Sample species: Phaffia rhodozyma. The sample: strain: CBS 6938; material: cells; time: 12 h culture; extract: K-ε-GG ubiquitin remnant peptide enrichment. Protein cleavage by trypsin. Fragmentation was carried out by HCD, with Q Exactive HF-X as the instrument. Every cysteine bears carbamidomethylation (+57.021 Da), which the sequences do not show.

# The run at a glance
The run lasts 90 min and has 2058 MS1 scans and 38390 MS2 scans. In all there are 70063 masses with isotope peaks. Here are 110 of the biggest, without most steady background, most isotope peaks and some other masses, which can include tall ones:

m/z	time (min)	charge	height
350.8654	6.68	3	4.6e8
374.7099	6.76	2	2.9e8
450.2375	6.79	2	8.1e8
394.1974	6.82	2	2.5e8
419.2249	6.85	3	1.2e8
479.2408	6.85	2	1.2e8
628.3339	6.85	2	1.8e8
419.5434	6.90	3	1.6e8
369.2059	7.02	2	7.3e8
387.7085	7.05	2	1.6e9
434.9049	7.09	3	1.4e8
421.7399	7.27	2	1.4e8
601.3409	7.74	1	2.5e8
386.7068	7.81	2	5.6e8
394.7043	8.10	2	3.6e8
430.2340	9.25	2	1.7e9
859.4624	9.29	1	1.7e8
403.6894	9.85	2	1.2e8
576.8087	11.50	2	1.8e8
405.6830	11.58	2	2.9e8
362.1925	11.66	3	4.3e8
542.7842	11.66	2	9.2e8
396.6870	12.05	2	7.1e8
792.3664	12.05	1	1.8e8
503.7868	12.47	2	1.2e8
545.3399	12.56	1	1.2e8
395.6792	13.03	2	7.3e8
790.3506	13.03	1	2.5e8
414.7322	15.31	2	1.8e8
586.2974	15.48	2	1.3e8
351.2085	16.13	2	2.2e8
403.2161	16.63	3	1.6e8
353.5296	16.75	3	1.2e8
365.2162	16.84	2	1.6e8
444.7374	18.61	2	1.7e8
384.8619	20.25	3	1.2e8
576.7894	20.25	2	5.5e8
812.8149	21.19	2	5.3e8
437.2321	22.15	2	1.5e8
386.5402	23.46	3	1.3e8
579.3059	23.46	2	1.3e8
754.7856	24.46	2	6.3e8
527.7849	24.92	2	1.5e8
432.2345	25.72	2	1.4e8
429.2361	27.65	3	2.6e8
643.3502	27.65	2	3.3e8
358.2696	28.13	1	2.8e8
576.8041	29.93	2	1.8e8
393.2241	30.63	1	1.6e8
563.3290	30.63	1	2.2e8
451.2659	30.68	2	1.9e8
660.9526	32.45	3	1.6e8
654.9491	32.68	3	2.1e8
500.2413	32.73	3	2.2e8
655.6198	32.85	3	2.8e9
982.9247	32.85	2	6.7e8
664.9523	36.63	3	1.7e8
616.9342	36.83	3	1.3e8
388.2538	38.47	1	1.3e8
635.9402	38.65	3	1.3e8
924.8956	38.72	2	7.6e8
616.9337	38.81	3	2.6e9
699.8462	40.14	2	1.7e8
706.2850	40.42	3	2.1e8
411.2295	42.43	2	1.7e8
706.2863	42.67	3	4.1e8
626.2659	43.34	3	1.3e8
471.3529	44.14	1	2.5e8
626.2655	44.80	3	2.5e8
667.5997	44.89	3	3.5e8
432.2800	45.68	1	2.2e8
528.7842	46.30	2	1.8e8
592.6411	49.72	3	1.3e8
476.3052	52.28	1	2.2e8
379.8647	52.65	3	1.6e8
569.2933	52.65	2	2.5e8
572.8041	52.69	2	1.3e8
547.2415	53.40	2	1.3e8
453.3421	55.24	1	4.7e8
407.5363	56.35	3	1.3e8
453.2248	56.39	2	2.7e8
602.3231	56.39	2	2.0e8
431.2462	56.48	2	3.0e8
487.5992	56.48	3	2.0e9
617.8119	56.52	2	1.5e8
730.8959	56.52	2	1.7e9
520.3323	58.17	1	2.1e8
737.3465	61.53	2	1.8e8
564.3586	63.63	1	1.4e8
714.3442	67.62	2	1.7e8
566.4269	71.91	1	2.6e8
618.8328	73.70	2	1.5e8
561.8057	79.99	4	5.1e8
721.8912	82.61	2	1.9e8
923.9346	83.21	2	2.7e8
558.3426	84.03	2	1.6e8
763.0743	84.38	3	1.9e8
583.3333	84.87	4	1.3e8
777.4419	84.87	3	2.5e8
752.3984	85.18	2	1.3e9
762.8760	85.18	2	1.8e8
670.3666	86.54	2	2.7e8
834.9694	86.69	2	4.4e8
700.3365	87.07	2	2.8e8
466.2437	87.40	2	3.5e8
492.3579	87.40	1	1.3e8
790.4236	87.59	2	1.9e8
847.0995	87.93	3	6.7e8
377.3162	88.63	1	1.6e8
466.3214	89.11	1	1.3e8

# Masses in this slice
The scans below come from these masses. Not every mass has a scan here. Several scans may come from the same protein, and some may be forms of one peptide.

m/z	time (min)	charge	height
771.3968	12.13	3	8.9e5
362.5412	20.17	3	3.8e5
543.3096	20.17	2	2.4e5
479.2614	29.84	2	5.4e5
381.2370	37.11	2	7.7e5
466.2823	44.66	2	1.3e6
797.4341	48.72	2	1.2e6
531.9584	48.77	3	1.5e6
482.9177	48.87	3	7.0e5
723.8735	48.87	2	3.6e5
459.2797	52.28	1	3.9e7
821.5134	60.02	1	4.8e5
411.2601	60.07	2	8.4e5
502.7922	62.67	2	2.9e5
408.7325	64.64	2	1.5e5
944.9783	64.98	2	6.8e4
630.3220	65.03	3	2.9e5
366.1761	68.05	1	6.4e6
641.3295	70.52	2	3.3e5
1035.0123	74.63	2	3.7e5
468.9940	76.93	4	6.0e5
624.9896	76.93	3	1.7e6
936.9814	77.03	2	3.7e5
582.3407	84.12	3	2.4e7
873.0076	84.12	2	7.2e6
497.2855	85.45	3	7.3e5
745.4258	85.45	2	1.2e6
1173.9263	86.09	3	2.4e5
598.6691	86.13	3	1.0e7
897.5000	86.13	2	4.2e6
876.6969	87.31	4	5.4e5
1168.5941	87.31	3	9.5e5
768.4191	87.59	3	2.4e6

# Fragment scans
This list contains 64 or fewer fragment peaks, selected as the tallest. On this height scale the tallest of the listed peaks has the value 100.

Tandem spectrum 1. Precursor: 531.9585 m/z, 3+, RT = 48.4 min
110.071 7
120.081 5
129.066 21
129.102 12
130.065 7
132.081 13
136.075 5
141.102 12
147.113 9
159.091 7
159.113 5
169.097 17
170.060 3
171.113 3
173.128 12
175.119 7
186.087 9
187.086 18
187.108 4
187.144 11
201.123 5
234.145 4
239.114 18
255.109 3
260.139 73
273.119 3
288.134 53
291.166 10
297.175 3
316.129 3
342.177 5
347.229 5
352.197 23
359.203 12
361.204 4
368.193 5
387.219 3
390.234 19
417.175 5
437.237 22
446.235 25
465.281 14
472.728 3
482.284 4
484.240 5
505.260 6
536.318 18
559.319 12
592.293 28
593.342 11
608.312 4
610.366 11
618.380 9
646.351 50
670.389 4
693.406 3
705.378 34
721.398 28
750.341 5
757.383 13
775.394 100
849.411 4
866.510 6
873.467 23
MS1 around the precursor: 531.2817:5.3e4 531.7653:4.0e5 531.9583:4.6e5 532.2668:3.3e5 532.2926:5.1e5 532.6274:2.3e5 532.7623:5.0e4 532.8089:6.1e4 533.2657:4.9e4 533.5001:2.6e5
Candidates, best first:
#1 THILAGQPAISDVGSK, 0.99
Protein: Large ribosomal subunit protein mL46 (A0A0F7SV87, Phaffia rhodozyma)
Assigned peaks:
110.071 → imm(H)
129.102 → y1-H2O
147.113 → y1
187.108 → y4-NH3^2
234.145 → y2
239.114 → b2
288.134 → y6-NH3^2
291.166 → y3
297.175 → b6^2
352.197 → b3
361.204 → b7^2
390.234 → y4
437.237 → y9^2
465.281 → b4
484.240 → internal-PAISD
505.260 → y5
536.318 → b5
592.293 → y6
593.342 → b6
693.406 → a7
705.378 → y7
721.398 → b7
873.467 → y9
Probable co-eluting peptide: TWESLSPSR, 2+, precursor 531.76. Ions: y1 175.119, y3 359.203, b3 417.175, y4 446.235, y5 559.319, y6 646.351, y7 775.394

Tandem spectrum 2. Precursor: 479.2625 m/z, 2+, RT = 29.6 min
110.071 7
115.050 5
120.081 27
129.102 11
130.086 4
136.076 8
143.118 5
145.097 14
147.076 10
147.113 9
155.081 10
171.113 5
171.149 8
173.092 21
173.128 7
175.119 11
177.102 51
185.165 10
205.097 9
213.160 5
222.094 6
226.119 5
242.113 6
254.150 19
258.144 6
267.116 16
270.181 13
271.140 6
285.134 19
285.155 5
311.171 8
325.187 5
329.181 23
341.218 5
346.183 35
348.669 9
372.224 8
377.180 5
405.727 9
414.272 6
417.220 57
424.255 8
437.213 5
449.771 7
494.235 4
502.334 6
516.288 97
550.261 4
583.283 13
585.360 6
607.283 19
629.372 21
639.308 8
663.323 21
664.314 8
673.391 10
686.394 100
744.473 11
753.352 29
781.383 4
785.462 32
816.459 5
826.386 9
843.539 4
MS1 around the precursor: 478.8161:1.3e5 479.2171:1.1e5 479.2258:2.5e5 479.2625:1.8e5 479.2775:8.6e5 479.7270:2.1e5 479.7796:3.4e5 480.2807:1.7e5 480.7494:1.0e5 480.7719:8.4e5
Candidates, best first:
#1 FHLSTPQK, 0.90
Protein: Arp2/3 complex 34 kDa subunit (A0A0F7SPX9, Phaffia rhodozyma)
Assigned peaks:
110.071 → imm(H)
120.081 → imm(F)
129.102 → y1-H2O
130.086 → y1-NH3
147.113 → y1
258.144 → y2-NH3
285.134 → b2
372.224 → y3
405.727 → y7^2
673.391 → y6
Probable co-eluting peptide: ATVGIVAGGGR, 2+, precursor 479.28. Ions: b2 173.092, y1 175.119, b4 329.181, y4 346.183, y5 417.220, y6 516.288, y7 629.372, y8 686.394, y9 785.462

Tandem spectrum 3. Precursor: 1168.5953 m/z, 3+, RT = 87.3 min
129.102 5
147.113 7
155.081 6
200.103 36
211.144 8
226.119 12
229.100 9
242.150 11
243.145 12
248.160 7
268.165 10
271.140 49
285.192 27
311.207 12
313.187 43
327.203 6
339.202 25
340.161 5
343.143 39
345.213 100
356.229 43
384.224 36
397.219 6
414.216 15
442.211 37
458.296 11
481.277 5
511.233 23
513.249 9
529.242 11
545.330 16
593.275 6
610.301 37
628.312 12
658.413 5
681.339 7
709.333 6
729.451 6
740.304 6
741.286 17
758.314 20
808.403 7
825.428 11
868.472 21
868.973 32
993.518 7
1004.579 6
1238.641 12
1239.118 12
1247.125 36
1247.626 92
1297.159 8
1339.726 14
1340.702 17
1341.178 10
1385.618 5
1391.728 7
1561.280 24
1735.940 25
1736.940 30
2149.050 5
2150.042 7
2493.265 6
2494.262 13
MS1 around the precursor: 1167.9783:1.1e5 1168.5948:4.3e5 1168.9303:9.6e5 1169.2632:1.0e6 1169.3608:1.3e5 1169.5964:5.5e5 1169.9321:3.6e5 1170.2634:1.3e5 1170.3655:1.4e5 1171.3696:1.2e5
Candidates, best first:
#1 AGALAPMNVSVPAGNTGMEPGK(+114.04)TSFFQALSIPTK, 0.90
Protein: 60S acidic ribosomal protein P0 (A0A0F7SKR3, Phaffia rhodozyma)
Assigned peaks:
129.102 → y1-H2O
147.113 → y1
200.103 → b3
226.119 → internal-PAG
242.150 → internal-GAL
248.160 → y2
268.165 → internal-VPA
285.192 → a4
313.187 → b4
327.203 → y3-H2O
340.161 → internal-PAGN
343.143 → internal-PMN
345.213 → y3
356.229 → a5
384.224 → b5
397.219 → internal-PGK(+114.04)
442.211 → internal-PMNV
458.296 → y4
481.277 → b6
529.242 → internal-PMNVS
545.330 → y5
628.312 → internal-PMNVSV
658.413 → y6
709.333 → b8-NH3
729.451 → y7
808.403 → b9-NH3
825.428 → b9
868.472 → y15^2
868.973 → y15^2 M+1
993.518 → b11-H2O
1004.579 → y9
1247.125 → y23^2
1247.626 → y23^2 M+1
1339.726 → y12
1735.940 → y15
1736.940 → y15 M+1

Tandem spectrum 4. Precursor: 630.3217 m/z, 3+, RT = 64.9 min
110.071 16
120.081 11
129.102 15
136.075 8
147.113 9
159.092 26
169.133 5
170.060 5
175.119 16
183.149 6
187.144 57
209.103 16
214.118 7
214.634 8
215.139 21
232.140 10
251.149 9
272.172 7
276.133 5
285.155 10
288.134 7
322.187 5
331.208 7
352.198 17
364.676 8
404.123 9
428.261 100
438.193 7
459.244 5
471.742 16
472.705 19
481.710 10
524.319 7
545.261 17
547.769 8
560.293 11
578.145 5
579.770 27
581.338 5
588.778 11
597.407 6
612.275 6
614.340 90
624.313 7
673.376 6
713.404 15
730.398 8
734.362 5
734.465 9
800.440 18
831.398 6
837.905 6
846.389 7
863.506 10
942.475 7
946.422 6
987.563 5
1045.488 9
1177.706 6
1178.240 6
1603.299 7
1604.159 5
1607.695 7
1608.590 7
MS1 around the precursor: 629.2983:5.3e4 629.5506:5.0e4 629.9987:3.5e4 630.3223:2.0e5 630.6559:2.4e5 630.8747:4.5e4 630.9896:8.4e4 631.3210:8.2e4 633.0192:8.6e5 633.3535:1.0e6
Candidates, best first:
#1 TLHAHLGPDM(+15.99)SVWPVGR, 0.99
Protein: Large ribosomal subunit protein mL46 (A0A0F7SV87, Phaffia rhodozyma)
Assigned peaks:
110.071 → imm(H)
159.092 → imm(W)
175.119 → y1
187.144 → a2
209.103 → internal-HA
214.634 → y4^2
215.139 → b2
232.140 → y2
251.149 → internal-LH
322.187 → internal-LHA
331.208 → y3
352.198 → b3
428.261 → y4
459.244 → internal-LHAH
471.742 → b9^2
545.261 → b10^2
560.293 → b5
579.770 → b11-H2O^2
588.778 → b11^2
614.340 → y5
624.313 → parent-H2O^3
673.376 → b6
713.404 → y6
730.398 → b7
800.440 → y7
837.905 → y15^2
942.475 → b9

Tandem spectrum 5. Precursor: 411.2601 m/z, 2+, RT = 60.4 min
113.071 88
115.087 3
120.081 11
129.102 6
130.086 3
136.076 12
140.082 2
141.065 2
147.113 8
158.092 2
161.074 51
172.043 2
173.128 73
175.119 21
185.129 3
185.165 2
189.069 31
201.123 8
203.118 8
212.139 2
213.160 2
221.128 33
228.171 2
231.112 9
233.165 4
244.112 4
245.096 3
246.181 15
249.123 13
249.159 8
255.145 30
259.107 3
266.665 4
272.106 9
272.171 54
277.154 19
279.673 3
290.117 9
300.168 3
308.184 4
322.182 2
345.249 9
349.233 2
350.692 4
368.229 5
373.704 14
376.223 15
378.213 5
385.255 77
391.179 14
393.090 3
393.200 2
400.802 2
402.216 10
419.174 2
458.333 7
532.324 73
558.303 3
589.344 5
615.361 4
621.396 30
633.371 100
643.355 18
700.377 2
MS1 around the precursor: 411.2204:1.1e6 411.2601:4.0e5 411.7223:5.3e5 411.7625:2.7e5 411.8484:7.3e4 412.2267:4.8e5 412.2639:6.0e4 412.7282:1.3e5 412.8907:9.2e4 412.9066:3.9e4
Candidates, best first:
#1 SLYLVVK, 0.99
Protein: Large ribosomal subunit protein mL46 (A0A0F7SV87, Phaffia rhodozyma)
Assigned peaks:
129.102 → y1-H2O
130.086 → y1-NH3
136.076 → imm(Y)
147.113 → y1
173.128 → a2
201.123 → b2
228.171 → y2-H2O
246.181 → y2
345.249 → y3
458.333 → y4
621.396 → y5
Probable co-eluting peptide: GMTFLPR, 2+, precursor 411.22. Ions: y1 175.119, b2 189.069, y2 272.171, b3 290.117, y3 385.255, y4 532.324, y5 633.371

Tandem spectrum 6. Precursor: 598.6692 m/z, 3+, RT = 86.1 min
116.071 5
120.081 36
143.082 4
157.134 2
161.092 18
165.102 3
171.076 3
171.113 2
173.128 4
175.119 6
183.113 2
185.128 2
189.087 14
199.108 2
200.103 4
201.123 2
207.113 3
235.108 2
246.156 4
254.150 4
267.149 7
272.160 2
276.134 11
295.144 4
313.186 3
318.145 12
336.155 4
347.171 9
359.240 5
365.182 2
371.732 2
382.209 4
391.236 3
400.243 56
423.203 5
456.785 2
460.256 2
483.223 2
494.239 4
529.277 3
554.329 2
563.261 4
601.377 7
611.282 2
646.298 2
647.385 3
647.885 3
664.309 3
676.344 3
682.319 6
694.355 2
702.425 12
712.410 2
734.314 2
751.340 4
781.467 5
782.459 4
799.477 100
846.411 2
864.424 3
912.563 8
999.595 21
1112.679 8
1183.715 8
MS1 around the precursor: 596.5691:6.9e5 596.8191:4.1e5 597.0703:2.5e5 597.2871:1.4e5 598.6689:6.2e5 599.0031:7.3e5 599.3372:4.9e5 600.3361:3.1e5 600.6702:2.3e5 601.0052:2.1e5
Candidates, best first:
#1 TSFFQALSIPTK(+114.04)IAR, 0.99
Protein: 60S acidic ribosomal protein P0 (A0A0F7SKR3, Phaffia rhodozyma)
Assigned peaks:
120.081 → imm(F)
157.134 → internal-AL-CO
161.092 → a2
171.076 → b2-H2O
171.113 → internal-PT-CO
173.128 → internal-LS-CO
175.119 → y1
183.113 → internal-LS-H2O
185.128 → internal-AL
189.087 → b2
199.108 → internal-PT
200.103 → internal-QA
201.123 → internal-LS
207.113 → internal-SF-CO
235.108 → internal-SF
246.156 → y2
254.150 → internal-ALS-H2O
267.149 → internal-FF-CO
272.160 → internal-ALS
276.134 → internal-FQ
295.144 → internal-FF
313.186 → internal-QAL
318.145 → b3-H2O
336.155 → b3
347.171 → internal-FQA
359.240 → y3
391.236 → y6-H2O^2
400.243 → y6^2
423.203 → internal-FFQ
456.785 → y7^2
460.256 → internal-FQAL
483.223 → b4
494.239 → internal-FFQA
554.329 → internal-IPTK(+114.04)
601.377 → y4
611.282 → b5
647.385 → y11-H2O^2
647.885 → y11-H2O^2 M+1
664.309 → b6-H2O
682.319 → b6
702.425 → y5
781.467 → y6-H2O
782.459 → y6-NH3
799.477 → y6
864.424 → b8-H2O
912.563 → y7
999.595 → y8
1112.679 → y9
1183.715 → y10

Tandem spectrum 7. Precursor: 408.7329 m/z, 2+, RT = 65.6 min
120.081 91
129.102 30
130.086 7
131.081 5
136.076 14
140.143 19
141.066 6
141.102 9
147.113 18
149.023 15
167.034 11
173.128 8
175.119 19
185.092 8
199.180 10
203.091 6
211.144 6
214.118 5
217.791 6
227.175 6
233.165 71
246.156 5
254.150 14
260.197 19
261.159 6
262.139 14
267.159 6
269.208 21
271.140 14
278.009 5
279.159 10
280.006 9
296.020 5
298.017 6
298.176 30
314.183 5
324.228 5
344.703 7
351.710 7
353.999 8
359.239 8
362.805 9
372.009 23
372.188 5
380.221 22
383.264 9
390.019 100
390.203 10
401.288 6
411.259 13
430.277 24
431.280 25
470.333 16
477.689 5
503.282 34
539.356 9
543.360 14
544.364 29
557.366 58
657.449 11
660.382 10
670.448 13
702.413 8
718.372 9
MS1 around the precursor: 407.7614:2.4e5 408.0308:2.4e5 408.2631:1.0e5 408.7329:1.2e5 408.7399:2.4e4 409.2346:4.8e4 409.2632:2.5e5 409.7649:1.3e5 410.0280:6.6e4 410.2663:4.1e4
Candidates, best first:
#1 TLDGAIAR, 0.60
#2 none of these, 0.40
Protein: Cytochrome b-c1 complex subunit 2, mitochondrial (A0A0F7SJD9, Phaffia rhodozyma), if the peptide is right
Assigned peaks:
175.119 → y1
246.156 → y2
359.239 → y3
430.277 → y4

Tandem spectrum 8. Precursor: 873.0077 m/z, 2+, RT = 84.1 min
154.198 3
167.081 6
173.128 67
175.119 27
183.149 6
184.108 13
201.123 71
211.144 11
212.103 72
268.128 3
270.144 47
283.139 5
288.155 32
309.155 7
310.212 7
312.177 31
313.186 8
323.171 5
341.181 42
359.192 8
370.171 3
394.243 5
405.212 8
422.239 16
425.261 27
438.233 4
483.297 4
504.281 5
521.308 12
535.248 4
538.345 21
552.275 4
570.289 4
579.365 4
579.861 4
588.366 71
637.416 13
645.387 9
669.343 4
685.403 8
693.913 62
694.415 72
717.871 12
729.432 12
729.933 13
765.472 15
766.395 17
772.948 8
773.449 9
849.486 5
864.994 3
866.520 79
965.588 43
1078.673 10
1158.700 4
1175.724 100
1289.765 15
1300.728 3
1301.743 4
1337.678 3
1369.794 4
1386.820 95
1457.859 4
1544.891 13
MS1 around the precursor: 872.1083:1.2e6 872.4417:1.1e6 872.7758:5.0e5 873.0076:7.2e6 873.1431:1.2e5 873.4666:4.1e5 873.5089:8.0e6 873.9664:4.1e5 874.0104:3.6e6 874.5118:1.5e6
Candidates, best first:
#1 TVSAPNPLVTQVLLHR, 0.99
Protein: Large ribosomal subunit protein mL46 (A0A0F7SV87, Phaffia rhodozyma)
Assigned peaks:
173.128 → a2
175.119 → y1
183.149 → internal-PL-CO
184.108 → internal-PN-CO
201.123 → b2
211.144 → internal-PL
212.103 → internal-PN
270.144 → b3-H2O
283.139 → internal-APN
288.155 → b3
309.155 → internal-PNP
310.212 → internal-PLV
312.177 → y2
341.181 → b4-H2O
359.192 → b4
370.171 → internal-SAPN
422.239 → internal-PNPL
425.261 → y3
438.233 → b5-H2O
483.297 → y8^2
521.308 → internal-PNPLV
538.345 → y4
552.275 → b6-H2O
570.289 → b6
579.365 → y10-H2O^2
579.861 → y10-H2O^2 M+1
588.366 → y10^2
637.416 → y5
645.387 → y11^2
685.403 → y12-NH3^2
693.913 → y12^2
694.415 → y12^2 M+1
729.432 → y13^2
729.933 → y13^2 M+1
765.472 → y6
772.948 → y14^2
773.449 → y14^2 M+1
849.486 → y7-NH3
866.520 → y7
965.588 → y8
1078.673 → y9
1158.700 → y10-NH3
1175.724 → y10
1289.765 → y11
1369.794 → y12-NH3
1386.820 → y12
1457.859 → y13
1544.891 → y14

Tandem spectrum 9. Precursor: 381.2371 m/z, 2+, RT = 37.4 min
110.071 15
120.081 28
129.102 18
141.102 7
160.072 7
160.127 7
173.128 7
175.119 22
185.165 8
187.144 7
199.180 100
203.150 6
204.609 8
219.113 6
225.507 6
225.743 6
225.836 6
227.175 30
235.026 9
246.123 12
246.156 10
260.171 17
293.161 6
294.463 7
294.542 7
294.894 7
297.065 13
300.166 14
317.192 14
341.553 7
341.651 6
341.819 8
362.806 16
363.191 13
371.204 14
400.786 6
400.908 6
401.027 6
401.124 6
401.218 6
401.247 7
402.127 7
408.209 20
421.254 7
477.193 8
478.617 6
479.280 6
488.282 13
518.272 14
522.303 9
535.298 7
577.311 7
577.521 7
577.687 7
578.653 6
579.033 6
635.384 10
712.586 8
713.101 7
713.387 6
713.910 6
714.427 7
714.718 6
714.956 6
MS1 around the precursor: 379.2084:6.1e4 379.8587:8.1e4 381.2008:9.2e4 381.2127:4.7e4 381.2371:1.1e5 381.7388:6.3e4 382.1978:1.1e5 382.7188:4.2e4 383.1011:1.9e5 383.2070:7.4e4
Candidates, best first: no confident match

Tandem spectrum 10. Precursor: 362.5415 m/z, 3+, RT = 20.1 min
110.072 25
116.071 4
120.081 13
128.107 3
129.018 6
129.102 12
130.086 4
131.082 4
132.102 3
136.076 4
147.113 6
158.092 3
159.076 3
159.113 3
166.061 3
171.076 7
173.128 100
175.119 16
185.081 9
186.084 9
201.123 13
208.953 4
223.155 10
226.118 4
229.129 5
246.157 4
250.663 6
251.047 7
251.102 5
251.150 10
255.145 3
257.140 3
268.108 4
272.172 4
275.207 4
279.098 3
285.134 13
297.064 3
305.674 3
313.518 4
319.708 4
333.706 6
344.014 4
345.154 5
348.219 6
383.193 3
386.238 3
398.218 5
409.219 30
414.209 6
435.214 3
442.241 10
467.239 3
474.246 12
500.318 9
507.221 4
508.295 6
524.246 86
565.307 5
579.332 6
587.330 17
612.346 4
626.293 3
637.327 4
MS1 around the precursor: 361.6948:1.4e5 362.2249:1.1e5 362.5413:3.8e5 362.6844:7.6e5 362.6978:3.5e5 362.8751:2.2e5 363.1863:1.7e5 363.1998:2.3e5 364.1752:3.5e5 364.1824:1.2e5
Compared with scan 2, the neutral mass is about 128.09 Da heavier. Recurring here: scan 2's b2 and y1. Moved by the same mass: scan 2's y3 to 500.318 (y4 here).
Candidates, best first:
#1 FHLSTPQKK, 0.99
Protein: Arp2/3 complex 34 kDa subunit (A0A0F7SPX9, Phaffia rhodozyma)
Assigned peaks:
110.072 → imm(H)
120.081 → imm(F)
129.102 → y1-H2O
130.086 → y1-NH3
147.113 → y1
250.663 → y4^2
257.140 → a2
275.207 → y2
285.134 → b2
313.518 → y8^3
386.238 → y3-NH3
398.218 → b3
467.239 → b4-H2O
500.318 → y4

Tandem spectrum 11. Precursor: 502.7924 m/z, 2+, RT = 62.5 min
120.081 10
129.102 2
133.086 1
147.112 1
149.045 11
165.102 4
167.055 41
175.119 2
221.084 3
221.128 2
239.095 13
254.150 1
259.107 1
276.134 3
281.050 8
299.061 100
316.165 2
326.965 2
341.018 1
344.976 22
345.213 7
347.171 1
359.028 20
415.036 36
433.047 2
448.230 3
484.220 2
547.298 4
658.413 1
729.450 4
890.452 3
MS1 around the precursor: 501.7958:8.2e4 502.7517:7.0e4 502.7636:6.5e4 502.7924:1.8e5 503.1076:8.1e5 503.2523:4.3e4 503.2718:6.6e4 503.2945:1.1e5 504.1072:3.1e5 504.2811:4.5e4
Relative to scan 3, the neutral mass is about 2499.19 Da lighter. Recurring here: scan 3's y1, y3, y6 and y7.
Candidates, best first:
#1 FQALSIPTK, 0.80
#2 none of these, 0.20
Protein: 60S acidic ribosomal protein P0 (A0A0F7SKR3, Phaffia rhodozyma), if the peptide is right
Assigned peaks:
120.081 → imm(F)
129.102 → y1-H2O
147.112 → y1
259.107 → b2-NH3
276.134 → b2
345.213 → y3
347.171 → b3
658.413 → y6
729.450 → y7

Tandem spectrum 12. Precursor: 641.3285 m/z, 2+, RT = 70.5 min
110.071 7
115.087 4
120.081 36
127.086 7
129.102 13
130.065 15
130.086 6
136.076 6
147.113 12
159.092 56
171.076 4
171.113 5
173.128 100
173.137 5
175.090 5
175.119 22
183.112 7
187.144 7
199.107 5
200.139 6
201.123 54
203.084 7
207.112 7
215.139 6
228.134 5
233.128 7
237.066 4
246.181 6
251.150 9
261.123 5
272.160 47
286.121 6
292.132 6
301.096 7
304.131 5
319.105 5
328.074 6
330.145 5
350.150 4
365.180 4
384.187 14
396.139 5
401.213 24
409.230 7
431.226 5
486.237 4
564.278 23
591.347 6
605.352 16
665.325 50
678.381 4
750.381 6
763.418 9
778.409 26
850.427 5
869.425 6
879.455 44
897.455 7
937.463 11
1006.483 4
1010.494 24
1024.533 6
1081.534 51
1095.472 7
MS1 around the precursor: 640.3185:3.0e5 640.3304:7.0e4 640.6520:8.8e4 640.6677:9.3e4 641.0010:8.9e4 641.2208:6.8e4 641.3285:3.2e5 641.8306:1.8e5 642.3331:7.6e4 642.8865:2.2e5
Candidates, best first:
#1 SIAMTLTYPER, 0.99
Protein: DNA-directed RNA polymerase subunit (A0A0F7SQK4, Phaffia rhodozyma)
Assigned peaks:
136.076 → imm(Y)
173.128 → a2
175.090 → internal-AM-CO
175.119 → y1
183.112 → b2-H2O
187.144 → internal-TL-CO
201.123 → b2
203.084 → internal-AM
215.139 → internal-TL
233.128 → internal-YP-CO
261.123 → internal-YP
272.160 → b3
286.121 → internal-AMT-H2O
304.131 → internal-AMT
384.187 → y3-NH3
401.213 → y3
431.226 → y7-H2O^2
486.237 → b5-H2O
564.278 → y4
665.325 → y5
778.409 → y6
879.455 → y7
1010.494 → y8
1081.534 → y9

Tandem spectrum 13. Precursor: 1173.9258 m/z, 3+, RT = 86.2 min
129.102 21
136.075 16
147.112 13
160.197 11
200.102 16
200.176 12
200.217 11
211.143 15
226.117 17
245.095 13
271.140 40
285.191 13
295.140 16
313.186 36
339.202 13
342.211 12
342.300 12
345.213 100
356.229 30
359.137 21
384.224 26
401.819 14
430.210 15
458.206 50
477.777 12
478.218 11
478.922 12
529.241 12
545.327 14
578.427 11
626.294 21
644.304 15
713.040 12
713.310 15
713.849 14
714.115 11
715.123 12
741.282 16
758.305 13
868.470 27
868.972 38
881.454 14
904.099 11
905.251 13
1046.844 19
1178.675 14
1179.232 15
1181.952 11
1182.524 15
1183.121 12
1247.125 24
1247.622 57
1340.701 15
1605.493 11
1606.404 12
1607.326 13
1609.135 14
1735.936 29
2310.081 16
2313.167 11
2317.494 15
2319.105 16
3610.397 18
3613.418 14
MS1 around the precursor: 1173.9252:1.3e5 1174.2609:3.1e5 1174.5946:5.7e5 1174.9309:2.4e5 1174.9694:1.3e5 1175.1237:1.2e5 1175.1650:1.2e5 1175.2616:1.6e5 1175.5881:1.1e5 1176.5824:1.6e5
Candidates, best first:
#1 AGALAPM(+15.99)NVSVPAGNTGMEPGK(+114.04)TSFFQALSIPTK, 0.45
#2 AGALAPM(+15.99)NVSVPAGNTGMEPGKTSFFQALSIPTK(+114.04), 0.10
#3 none of these, 0.45
The peaks do not settle the modification site.
Protein: 60S acidic ribosomal protein P0 (A0A0F7SKR3, Phaffia rhodozyma), if the peptide is right
Assigned peaks (top candidate):
129.102 → y1-H2O
147.112 → y1
200.102 → b3
226.117 → internal-PAG
285.191 → a4
313.186 → b4
345.213 → y3
356.229 → a5
359.137 → internal-PM(+15.99)N
384.224 → b5
458.206 → internal-PM(+15.99)NV
545.327 → y5
644.304 → internal-PM(+15.99)NVSV
868.470 → y15^2
868.972 → y15^2 M+1
1247.125 → y23^2
1247.622 → y23^2 M+1
1735.936 → y15

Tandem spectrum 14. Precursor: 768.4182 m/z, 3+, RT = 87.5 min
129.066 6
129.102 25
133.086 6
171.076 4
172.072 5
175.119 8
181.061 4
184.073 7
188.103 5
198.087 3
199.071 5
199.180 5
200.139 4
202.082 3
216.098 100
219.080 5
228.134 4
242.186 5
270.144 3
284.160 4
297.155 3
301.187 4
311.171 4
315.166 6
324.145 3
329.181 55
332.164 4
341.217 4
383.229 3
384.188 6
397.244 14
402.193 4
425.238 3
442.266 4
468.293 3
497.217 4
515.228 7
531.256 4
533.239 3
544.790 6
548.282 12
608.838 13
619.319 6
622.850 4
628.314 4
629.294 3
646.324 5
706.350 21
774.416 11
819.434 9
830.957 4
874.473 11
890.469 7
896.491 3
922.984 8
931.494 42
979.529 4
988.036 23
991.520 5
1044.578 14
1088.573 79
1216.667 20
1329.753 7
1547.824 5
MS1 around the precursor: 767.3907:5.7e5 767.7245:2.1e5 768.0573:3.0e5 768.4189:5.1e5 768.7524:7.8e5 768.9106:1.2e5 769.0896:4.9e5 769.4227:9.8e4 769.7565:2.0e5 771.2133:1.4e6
Candidates, best first:
#1 TNLINSLSMIKPTAISAPFER, 0.99
Protein: Arp2/3 complex 34 kDa subunit (A0A0F7SPX9, Phaffia rhodozyma)
Assigned peaks:
175.119 → y1
184.073 → internal-NS-H2O
188.103 → a2
198.087 → b2-H2O
199.071 → b2-NH3
200.139 → internal-NL-CO
202.082 → internal-NS
216.098 → b2
219.080 → internal-SM
228.134 → internal-NL
242.186 → internal-IK
270.144 → internal-PTA
297.155 → internal-INS-H2O
301.187 → a3
311.171 → b3-H2O
315.166 → internal-INS
329.181 → b3
332.164 → internal-LSM
341.217 → internal-NLI
383.229 → internal-PTAI
425.238 → b4-NH3
442.266 → b4
531.256 → y4-NH3
544.790 → y10^2
548.282 → y4
608.838 → y11^2
619.319 → y5
706.350 → y6
774.416 → y14^2
819.434 → y7
830.957 → y15^2
874.473 → y16^2
890.469 → y8
922.984 → y17-NH3^2
931.494 → y17^2
979.529 → y18-NH3^2
988.036 → y18^2
991.520 → y9
1044.578 → y19^2
1088.573 → y10
1216.667 → y11
1329.753 → y12
1547.824 → y14

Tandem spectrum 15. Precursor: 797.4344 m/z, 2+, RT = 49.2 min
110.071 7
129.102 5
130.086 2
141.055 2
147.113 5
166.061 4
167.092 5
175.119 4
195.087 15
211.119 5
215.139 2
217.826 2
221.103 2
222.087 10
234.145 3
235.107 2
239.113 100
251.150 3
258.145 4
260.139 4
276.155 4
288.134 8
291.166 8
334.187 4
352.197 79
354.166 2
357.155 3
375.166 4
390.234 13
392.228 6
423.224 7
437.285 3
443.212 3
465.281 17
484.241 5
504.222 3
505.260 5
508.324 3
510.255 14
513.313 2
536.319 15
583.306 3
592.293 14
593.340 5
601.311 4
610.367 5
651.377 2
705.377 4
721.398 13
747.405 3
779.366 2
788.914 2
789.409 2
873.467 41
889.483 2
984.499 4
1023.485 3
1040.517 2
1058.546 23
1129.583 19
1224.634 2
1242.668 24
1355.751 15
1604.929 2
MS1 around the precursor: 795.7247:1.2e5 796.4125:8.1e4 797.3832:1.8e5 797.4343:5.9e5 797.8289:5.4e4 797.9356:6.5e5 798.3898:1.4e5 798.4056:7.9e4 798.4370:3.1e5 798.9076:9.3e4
The same neutral mass as scan 1, at another charge. The peaks in common include scan 1's y1, y2, y3, y4, y5, y6, y7 and y9.
Candidates, best first:
#1 THILAGQPAISDVGSK, 0.99
Protein: Large ribosomal subunit protein mL46 (A0A0F7SV87, Phaffia rhodozyma)
Assigned peaks:
110.071 → imm(H)
129.102 → y1-H2O
130.086 → y1-NH3
147.113 → y1
211.119 → a2
221.103 → b2-H2O
234.145 → y2
239.113 → b2
251.150 → internal-HI
291.166 → y3
334.187 → b3-H2O
352.197 → b3
390.234 → y4
437.285 → a4
465.281 → b4
484.241 → internal-PAISD
505.260 → y5
508.324 → a5
536.319 → b5
583.306 → internal-PAISDV
592.293 → y6
593.340 → b6
705.377 → y7
721.398 → b7
788.914 → parent-NH3^2
789.409 → parent-NH3^2 M+1
873.467 → y9
889.483 → b9
984.499 → y10-NH3
1058.546 → y11
1129.583 → y12
1242.668 → y13
1355.751 → y14

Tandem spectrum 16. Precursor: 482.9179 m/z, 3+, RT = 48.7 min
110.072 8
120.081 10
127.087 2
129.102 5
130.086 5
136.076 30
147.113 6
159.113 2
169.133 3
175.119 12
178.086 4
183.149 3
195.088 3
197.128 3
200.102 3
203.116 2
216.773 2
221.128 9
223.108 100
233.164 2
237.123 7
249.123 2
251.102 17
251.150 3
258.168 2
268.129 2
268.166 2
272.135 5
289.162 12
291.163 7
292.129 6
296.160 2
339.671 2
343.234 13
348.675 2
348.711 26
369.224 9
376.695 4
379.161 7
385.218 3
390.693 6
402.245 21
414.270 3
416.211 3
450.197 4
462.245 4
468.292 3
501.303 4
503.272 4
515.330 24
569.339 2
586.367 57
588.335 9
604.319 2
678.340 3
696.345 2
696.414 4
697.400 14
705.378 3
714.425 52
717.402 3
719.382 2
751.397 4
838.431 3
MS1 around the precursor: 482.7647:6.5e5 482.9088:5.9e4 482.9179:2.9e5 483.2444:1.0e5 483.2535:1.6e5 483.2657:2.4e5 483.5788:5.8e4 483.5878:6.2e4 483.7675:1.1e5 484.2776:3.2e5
Candidates, best first:
#1 PLGHGFSYSSAPVK, 0.99
Protein: DNA-directed RNA polymerase subunit (A0A0F7SQK4, Phaffia rhodozyma)
Assigned peaks:
110.072 → imm(H)
120.081 → imm(F)
129.102 → y1-H2O
130.086 → y1-NH3
136.076 → imm(Y)
147.113 → y1
183.149 → a2
203.116 → b4^2
268.166 → b3
292.129 → internal-GFS
339.671 → b7-H2O^2
343.234 → y3
348.675 → b7^2
414.270 → y4
462.245 → b5
501.303 → y5
588.335 → y6
678.340 → b7-H2O
696.345 → b7
751.397 → y7
838.431 → y8
Probable co-eluting peptide: SYQALLNR, 2+, precursor 482.76. Ions: y1 175.119, b2 251.102, y2 289.162, b3 379.161, y3 402.245, b4 450.197, y4 515.330, y5 586.367, y6 714.425

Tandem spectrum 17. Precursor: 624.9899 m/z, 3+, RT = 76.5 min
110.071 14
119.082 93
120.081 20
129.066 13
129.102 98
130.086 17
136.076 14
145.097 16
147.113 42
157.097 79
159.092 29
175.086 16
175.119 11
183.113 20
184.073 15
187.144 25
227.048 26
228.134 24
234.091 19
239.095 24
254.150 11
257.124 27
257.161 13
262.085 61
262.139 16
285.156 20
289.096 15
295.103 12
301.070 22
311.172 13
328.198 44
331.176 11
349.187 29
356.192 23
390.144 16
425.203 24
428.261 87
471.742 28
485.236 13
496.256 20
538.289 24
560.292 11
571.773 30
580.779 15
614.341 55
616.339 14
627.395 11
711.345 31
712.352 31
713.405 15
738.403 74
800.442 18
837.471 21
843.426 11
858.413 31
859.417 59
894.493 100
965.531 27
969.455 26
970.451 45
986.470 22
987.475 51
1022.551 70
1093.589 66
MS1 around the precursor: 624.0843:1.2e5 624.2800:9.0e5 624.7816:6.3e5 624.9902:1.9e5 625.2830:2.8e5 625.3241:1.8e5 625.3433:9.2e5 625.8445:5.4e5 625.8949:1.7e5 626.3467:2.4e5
Against scan 4, the neutral mass is about 16.00 Da lighter. The peaks in common include that scan's b5, b9^2, y1, y4, y5, y6 and y7. Shifted by that mass, divided by the ion's charge: that scan's b11^2 to 580.779.
Candidates, best first:
#1 TLHAHLGPDMSVWPVGR, 0.90
Protein: Large ribosomal subunit protein mL46 (A0A0F7SV87, Phaffia rhodozyma)
Assigned peaks:
110.071 → imm(H)
159.092 → imm(W)
175.119 → y1
187.144 → a2
428.261 → y4
471.742 → b9^2
560.292 → b5
571.773 → b11-H2O^2
580.779 → b11^2
614.341 → y5
713.405 → y6
800.442 → y7
Probable co-eluting peptide: GVAGAGVLSLYDK, 2+, precursor 625.34. Ions: y1 147.113, b2 157.097, b3 228.134, y2 262.139, b4 285.156, b5 356.192, y3 425.203, y4 538.289, y6 738.403, y7 837.471, y8 894.493, y9 965.531, y10 1022.551, y11 1093.589

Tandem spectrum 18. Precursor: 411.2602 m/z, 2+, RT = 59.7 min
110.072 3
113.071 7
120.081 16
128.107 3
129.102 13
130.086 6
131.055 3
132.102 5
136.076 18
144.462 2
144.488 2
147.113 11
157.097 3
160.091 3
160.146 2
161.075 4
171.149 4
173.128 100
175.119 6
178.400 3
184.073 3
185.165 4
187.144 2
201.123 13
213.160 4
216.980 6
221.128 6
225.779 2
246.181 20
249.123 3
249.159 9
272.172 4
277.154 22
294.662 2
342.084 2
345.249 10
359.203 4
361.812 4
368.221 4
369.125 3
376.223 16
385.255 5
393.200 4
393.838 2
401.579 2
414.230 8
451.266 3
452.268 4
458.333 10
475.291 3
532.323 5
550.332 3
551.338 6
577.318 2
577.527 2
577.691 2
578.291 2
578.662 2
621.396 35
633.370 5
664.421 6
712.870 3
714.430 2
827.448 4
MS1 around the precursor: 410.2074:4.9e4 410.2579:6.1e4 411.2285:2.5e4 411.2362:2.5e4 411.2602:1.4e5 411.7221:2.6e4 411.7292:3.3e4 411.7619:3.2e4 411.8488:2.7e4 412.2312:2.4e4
The same precursor as scan 5. The peaks in common include scan 5's b2, y1, y2, y3, y4 and y5.
Candidates, best first:
#1 SLYLVVK, 0.98
Protein: Large ribosomal subunit protein mL46 (A0A0F7SV87, Phaffia rhodozyma)
Assigned peaks:
129.102 → y1-H2O
130.086 → y1-NH3
136.076 → imm(Y)
147.113 → y1
173.128 → a2
185.165 → internal-LV-CO
201.123 → b2
213.160 → internal-LV
246.181 → y2
249.159 → internal-LY-CO
277.154 → internal-LY
345.249 → y3
376.223 → internal-YLV
458.333 → y4
475.291 → internal-YLVV
621.396 → y5

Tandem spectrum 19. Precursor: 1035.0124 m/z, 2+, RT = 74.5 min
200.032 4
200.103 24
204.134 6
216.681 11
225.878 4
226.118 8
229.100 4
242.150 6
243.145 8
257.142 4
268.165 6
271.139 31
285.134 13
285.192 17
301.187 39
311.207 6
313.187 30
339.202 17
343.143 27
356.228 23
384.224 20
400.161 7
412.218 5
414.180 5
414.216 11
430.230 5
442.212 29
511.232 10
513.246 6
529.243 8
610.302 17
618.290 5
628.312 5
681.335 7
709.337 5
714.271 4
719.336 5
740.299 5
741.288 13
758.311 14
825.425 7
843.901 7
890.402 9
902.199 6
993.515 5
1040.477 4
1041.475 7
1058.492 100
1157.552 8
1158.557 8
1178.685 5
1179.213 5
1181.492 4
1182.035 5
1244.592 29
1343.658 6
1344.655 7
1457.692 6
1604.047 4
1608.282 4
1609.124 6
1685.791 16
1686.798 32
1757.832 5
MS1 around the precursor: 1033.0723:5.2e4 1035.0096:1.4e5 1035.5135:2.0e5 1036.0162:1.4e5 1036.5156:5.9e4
Compared with scan 3, the neutral mass is about 1434.75 Da lighter. Shared peaks include that scan's b3, b4, b5 and b9. Shifted by that mass: scan 3's y15 to 301.187 (y3 here).
Candidates, best first:
#1 AGALAPMNVSVPAGNTGMEPGK, 0.99
Protein: 60S acidic ribosomal protein P0 (A0A0F7SKR3, Phaffia rhodozyma)
Assigned peaks:
200.103 → b3
204.134 → y2
226.118 → internal-PAG
229.100 → internal-PM
242.150 → internal-GAL
268.165 → internal-VPA
285.192 → a4
301.187 → y3
313.187 → b4
343.143 → internal-PMN
356.228 → a5
384.224 → b5
412.218 → y4-H2O
414.180 → internal-APMN
430.230 → y4
442.212 → internal-PMNV
529.243 → internal-PMNVS
618.290 → y6
628.312 → internal-PMNVSV
709.337 → b8-NH3
719.336 → y7
825.425 → b9
890.402 → y9
993.515 → b11-H2O
1040.477 → y11-H2O
1041.475 → y11-NH3
1058.492 → y11
1157.552 → y12
1158.557 → y12 M+1
1244.592 → y13
1343.658 → y14
1344.655 → y14 M+1
1457.692 → y15
1685.791 → y17
1686.798 → y17 M+1

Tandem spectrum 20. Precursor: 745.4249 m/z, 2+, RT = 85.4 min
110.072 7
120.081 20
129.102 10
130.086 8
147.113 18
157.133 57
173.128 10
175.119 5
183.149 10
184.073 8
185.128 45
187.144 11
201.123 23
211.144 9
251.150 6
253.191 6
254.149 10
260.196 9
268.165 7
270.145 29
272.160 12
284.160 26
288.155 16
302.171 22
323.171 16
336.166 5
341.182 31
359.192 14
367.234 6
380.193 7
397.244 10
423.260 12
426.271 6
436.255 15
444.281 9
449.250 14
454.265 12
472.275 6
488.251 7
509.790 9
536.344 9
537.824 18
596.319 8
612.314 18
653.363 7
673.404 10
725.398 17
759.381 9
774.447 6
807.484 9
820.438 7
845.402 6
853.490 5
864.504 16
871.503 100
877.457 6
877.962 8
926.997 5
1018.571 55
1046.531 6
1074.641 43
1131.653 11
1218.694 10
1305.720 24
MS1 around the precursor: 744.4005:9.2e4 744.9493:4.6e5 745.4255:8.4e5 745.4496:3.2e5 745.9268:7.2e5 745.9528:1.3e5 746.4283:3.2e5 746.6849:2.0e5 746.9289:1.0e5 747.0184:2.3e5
Candidates, best first:
#1 ALSSLFPTHLYLK, 0.99
Protein: Large ribosomal subunit protein mL46 (A0A0F7SV87, Phaffia rhodozyma)
Assigned peaks:
110.072 → imm(H)
120.081 → imm(F)
129.102 → y1-H2O
130.086 → y1-NH3
147.113 → y1
157.133 → a2
173.128 → internal-LS-CO
185.128 → b2
201.123 → internal-LS
251.150 → internal-HL
254.149 → b3-H2O
260.196 → y2
270.145 → internal-LSS-H2O
272.160 → b3
288.155 → internal-LSS
336.166 → internal-PTH
341.182 → b4-H2O
359.192 → b4
423.260 → y3
436.255 → y7^2
444.281 → a5
449.250 → internal-PTHL
454.265 → b5-H2O
472.275 → b5
509.790 → y8^2
536.344 → y4
612.314 → internal-PTHLY
653.363 → y11^2
673.404 → y5
725.398 → internal-PTHLYL
774.447 → y6
853.490 → y7-H2O
871.503 → y7
1018.571 → y8
1131.653 → y9
1218.694 → y10
1305.720 → y11

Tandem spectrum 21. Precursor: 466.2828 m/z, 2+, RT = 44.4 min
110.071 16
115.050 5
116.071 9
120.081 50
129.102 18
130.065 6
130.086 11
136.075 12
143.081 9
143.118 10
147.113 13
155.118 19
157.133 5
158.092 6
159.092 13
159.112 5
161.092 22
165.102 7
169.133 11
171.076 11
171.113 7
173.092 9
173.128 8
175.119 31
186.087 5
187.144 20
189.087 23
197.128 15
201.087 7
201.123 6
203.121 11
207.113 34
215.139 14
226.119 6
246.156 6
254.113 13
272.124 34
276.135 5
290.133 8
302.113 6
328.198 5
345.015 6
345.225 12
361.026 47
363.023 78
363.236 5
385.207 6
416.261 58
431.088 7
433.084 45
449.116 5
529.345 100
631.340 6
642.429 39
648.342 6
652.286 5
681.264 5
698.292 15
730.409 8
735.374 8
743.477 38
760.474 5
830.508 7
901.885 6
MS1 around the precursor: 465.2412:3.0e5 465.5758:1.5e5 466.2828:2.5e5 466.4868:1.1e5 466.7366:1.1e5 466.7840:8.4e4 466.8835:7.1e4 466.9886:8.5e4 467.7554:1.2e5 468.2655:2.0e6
Candidates, best first:
#1 TSTILAVAR, 0.99
Protein: Replication factor C subunit 3 (A0A0F7SSB2, Phaffia rhodozyma)
Assigned peaks:
158.092 → y1-NH3
161.092 → a2
171.076 → b2-H2O
175.119 → y1
189.087 → b2
246.156 → y2
272.124 → b3-H2O
290.133 → b3
328.198 → y3-NH3
345.225 → y3
363.236 → y7-H2O^2
385.207 → b4-H2O
416.261 → y4
529.345 → y5
642.429 → y6
743.477 → y7
830.508 → y8

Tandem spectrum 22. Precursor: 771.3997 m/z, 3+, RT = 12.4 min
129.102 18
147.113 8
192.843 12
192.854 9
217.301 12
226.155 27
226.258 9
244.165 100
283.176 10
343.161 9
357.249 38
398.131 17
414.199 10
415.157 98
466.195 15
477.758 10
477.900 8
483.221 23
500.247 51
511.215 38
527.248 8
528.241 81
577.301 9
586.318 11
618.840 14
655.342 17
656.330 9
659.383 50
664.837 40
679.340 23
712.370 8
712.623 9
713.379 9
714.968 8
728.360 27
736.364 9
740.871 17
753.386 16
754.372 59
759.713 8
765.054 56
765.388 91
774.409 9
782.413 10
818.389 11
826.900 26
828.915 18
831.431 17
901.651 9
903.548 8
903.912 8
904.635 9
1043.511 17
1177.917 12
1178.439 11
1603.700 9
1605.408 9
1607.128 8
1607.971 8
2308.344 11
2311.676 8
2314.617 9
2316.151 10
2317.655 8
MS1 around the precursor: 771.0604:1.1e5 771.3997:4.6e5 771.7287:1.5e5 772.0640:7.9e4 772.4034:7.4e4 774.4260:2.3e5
Candidates, best first: not identified

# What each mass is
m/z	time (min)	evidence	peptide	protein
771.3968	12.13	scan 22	unlabelled	-
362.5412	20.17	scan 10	FHLSTPQKK	Arp2/3 complex 34 kDa subunit (A0A0F7SPX9)
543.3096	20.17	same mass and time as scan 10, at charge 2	FHLSTPQKK	Arp2/3 complex 34 kDa subunit (A0A0F7SPX9)
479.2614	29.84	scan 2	FHLSTPQK	Arp2/3 complex 34 kDa subunit (A0A0F7SPX9)
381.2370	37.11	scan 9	unlabelled	-
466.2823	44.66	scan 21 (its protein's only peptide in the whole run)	TSTILAVAR	Replication factor C subunit 3 (A0A0F7SSB2) (rests on one peptide)
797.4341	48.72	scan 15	THILAGQPAISDVGSK	Large ribosomal subunit protein mL46 (A0A0F7SV87)
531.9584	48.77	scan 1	THILAGQPAISDVGSK	Large ribosomal subunit protein mL46 (A0A0F7SV87)
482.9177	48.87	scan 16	PLGHGFSYSSAPVK	DNA-directed RNA polymerase subunit (A0A0F7SQK4)
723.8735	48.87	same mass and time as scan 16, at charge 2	PLGHGFSYSSAPVK	DNA-directed RNA polymerase subunit (A0A0F7SQK4)
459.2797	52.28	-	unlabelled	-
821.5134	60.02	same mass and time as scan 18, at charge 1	SLYLVVK	Large ribosomal subunit protein mL46 (A0A0F7SV87)
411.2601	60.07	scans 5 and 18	SLYLVVK	Large ribosomal subunit protein mL46 (A0A0F7SV87)
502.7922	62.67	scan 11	FQALSIPTK (uncertain)	60S acidic ribosomal protein P0 (A0A0F7SKR3), if the peptide is right
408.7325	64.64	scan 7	TLDGAIAR (uncertain)	Cytochrome b-c1 complex subunit 2, mitochondrial (A0A0F7SJD9), if the peptide is right
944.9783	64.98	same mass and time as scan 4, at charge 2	TLHAHLGPDM(+15.99)SVWPVGR	Large ribosomal subunit protein mL46 (A0A0F7SV87)
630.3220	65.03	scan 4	TLHAHLGPDM(+15.99)SVWPVGR	Large ribosomal subunit protein mL46 (A0A0F7SV87)
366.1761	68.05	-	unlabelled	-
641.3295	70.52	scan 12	SIAMTLTYPER	DNA-directed RNA polymerase subunit (A0A0F7SQK4)
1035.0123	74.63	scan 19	AGALAPMNVSVPAGNTGMEPGK	60S acidic ribosomal protein P0 (A0A0F7SKR3)
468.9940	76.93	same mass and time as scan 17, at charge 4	TLHAHLGPDMSVWPVGR	Large ribosomal subunit protein mL46 (A0A0F7SV87)
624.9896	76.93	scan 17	TLHAHLGPDMSVWPVGR	Large ribosomal subunit protein mL46 (A0A0F7SV87)
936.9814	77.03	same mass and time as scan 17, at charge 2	TLHAHLGPDMSVWPVGR	Large ribosomal subunit protein mL46 (A0A0F7SV87)
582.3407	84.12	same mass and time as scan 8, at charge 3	TVSAPNPLVTQVLLHR	Large ribosomal subunit protein mL46 (A0A0F7SV87)
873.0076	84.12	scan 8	TVSAPNPLVTQVLLHR	Large ribosomal subunit protein mL46 (A0A0F7SV87)
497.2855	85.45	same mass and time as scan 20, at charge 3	ALSSLFPTHLYLK	Large ribosomal subunit protein mL46 (A0A0F7SV87)
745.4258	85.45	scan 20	ALSSLFPTHLYLK	Large ribosomal subunit protein mL46 (A0A0F7SV87)
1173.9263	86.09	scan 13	AGALAPM(+15.99)NVSVPAGNTGMEPGK(+114.04)TSFFQALSIPTK (only a guess)	60S acidic ribosomal protein P0 (A0A0F7SKR3), if the peptide is right
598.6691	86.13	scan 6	TSFFQALSIPTK(+114.04)IAR	60S acidic ribosomal protein P0 (A0A0F7SKR3)
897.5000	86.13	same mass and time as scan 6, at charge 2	TSFFQALSIPTK(+114.04)IAR	60S acidic ribosomal protein P0 (A0A0F7SKR3)
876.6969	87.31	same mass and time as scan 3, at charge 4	AGALAPMNVSVPAGNTGMEPGK(+114.04)TSFFQALSIPTK	60S acidic ribosomal protein P0 (A0A0F7SKR3)
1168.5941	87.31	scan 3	AGALAPMNVSVPAGNTGMEPGK(+114.04)TSFFQALSIPTK	60S acidic ribosomal protein P0 (A0A0F7SKR3)
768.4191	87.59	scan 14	TNLINSLSMIKPTAISAPFER	Arp2/3 complex 34 kDa subunit (A0A0F7SPX9)

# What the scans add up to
- Scans 1, 4, 5, 8, 15, 17, 18 and 20: 5 peptides of Large ribosomal subunit protein mL46 (A0A0F7SV87, Phaffia rhodozyma). These scans cover residues 19-34, 59-71, 137-143, 177-193 and 215-230 of its 270 residues.
- Scans 2, 10 and 14: 3 peptides of Arp2/3 complex 34 kDa subunit (A0A0F7SPX9, Phaffia rhodozyma). These scans cover residues 37-45 and 104-124 of its 312 residues.
- Scans 3, 6 and 19: 3 peptides of 60S acidic ribosomal protein P0 (A0A0F7SKR3, Phaffia rhodozyma). These scans cover residues 111-147 of its 312 residues. Scans 11 and 13 may belong here too.
- Scans 12 and 16: 2 peptides of DNA-directed RNA polymerase subunit (A0A0F7SQK4, Phaffia rhodozyma). These scans cover residues 2-15 and 385-395 of its 489 residues.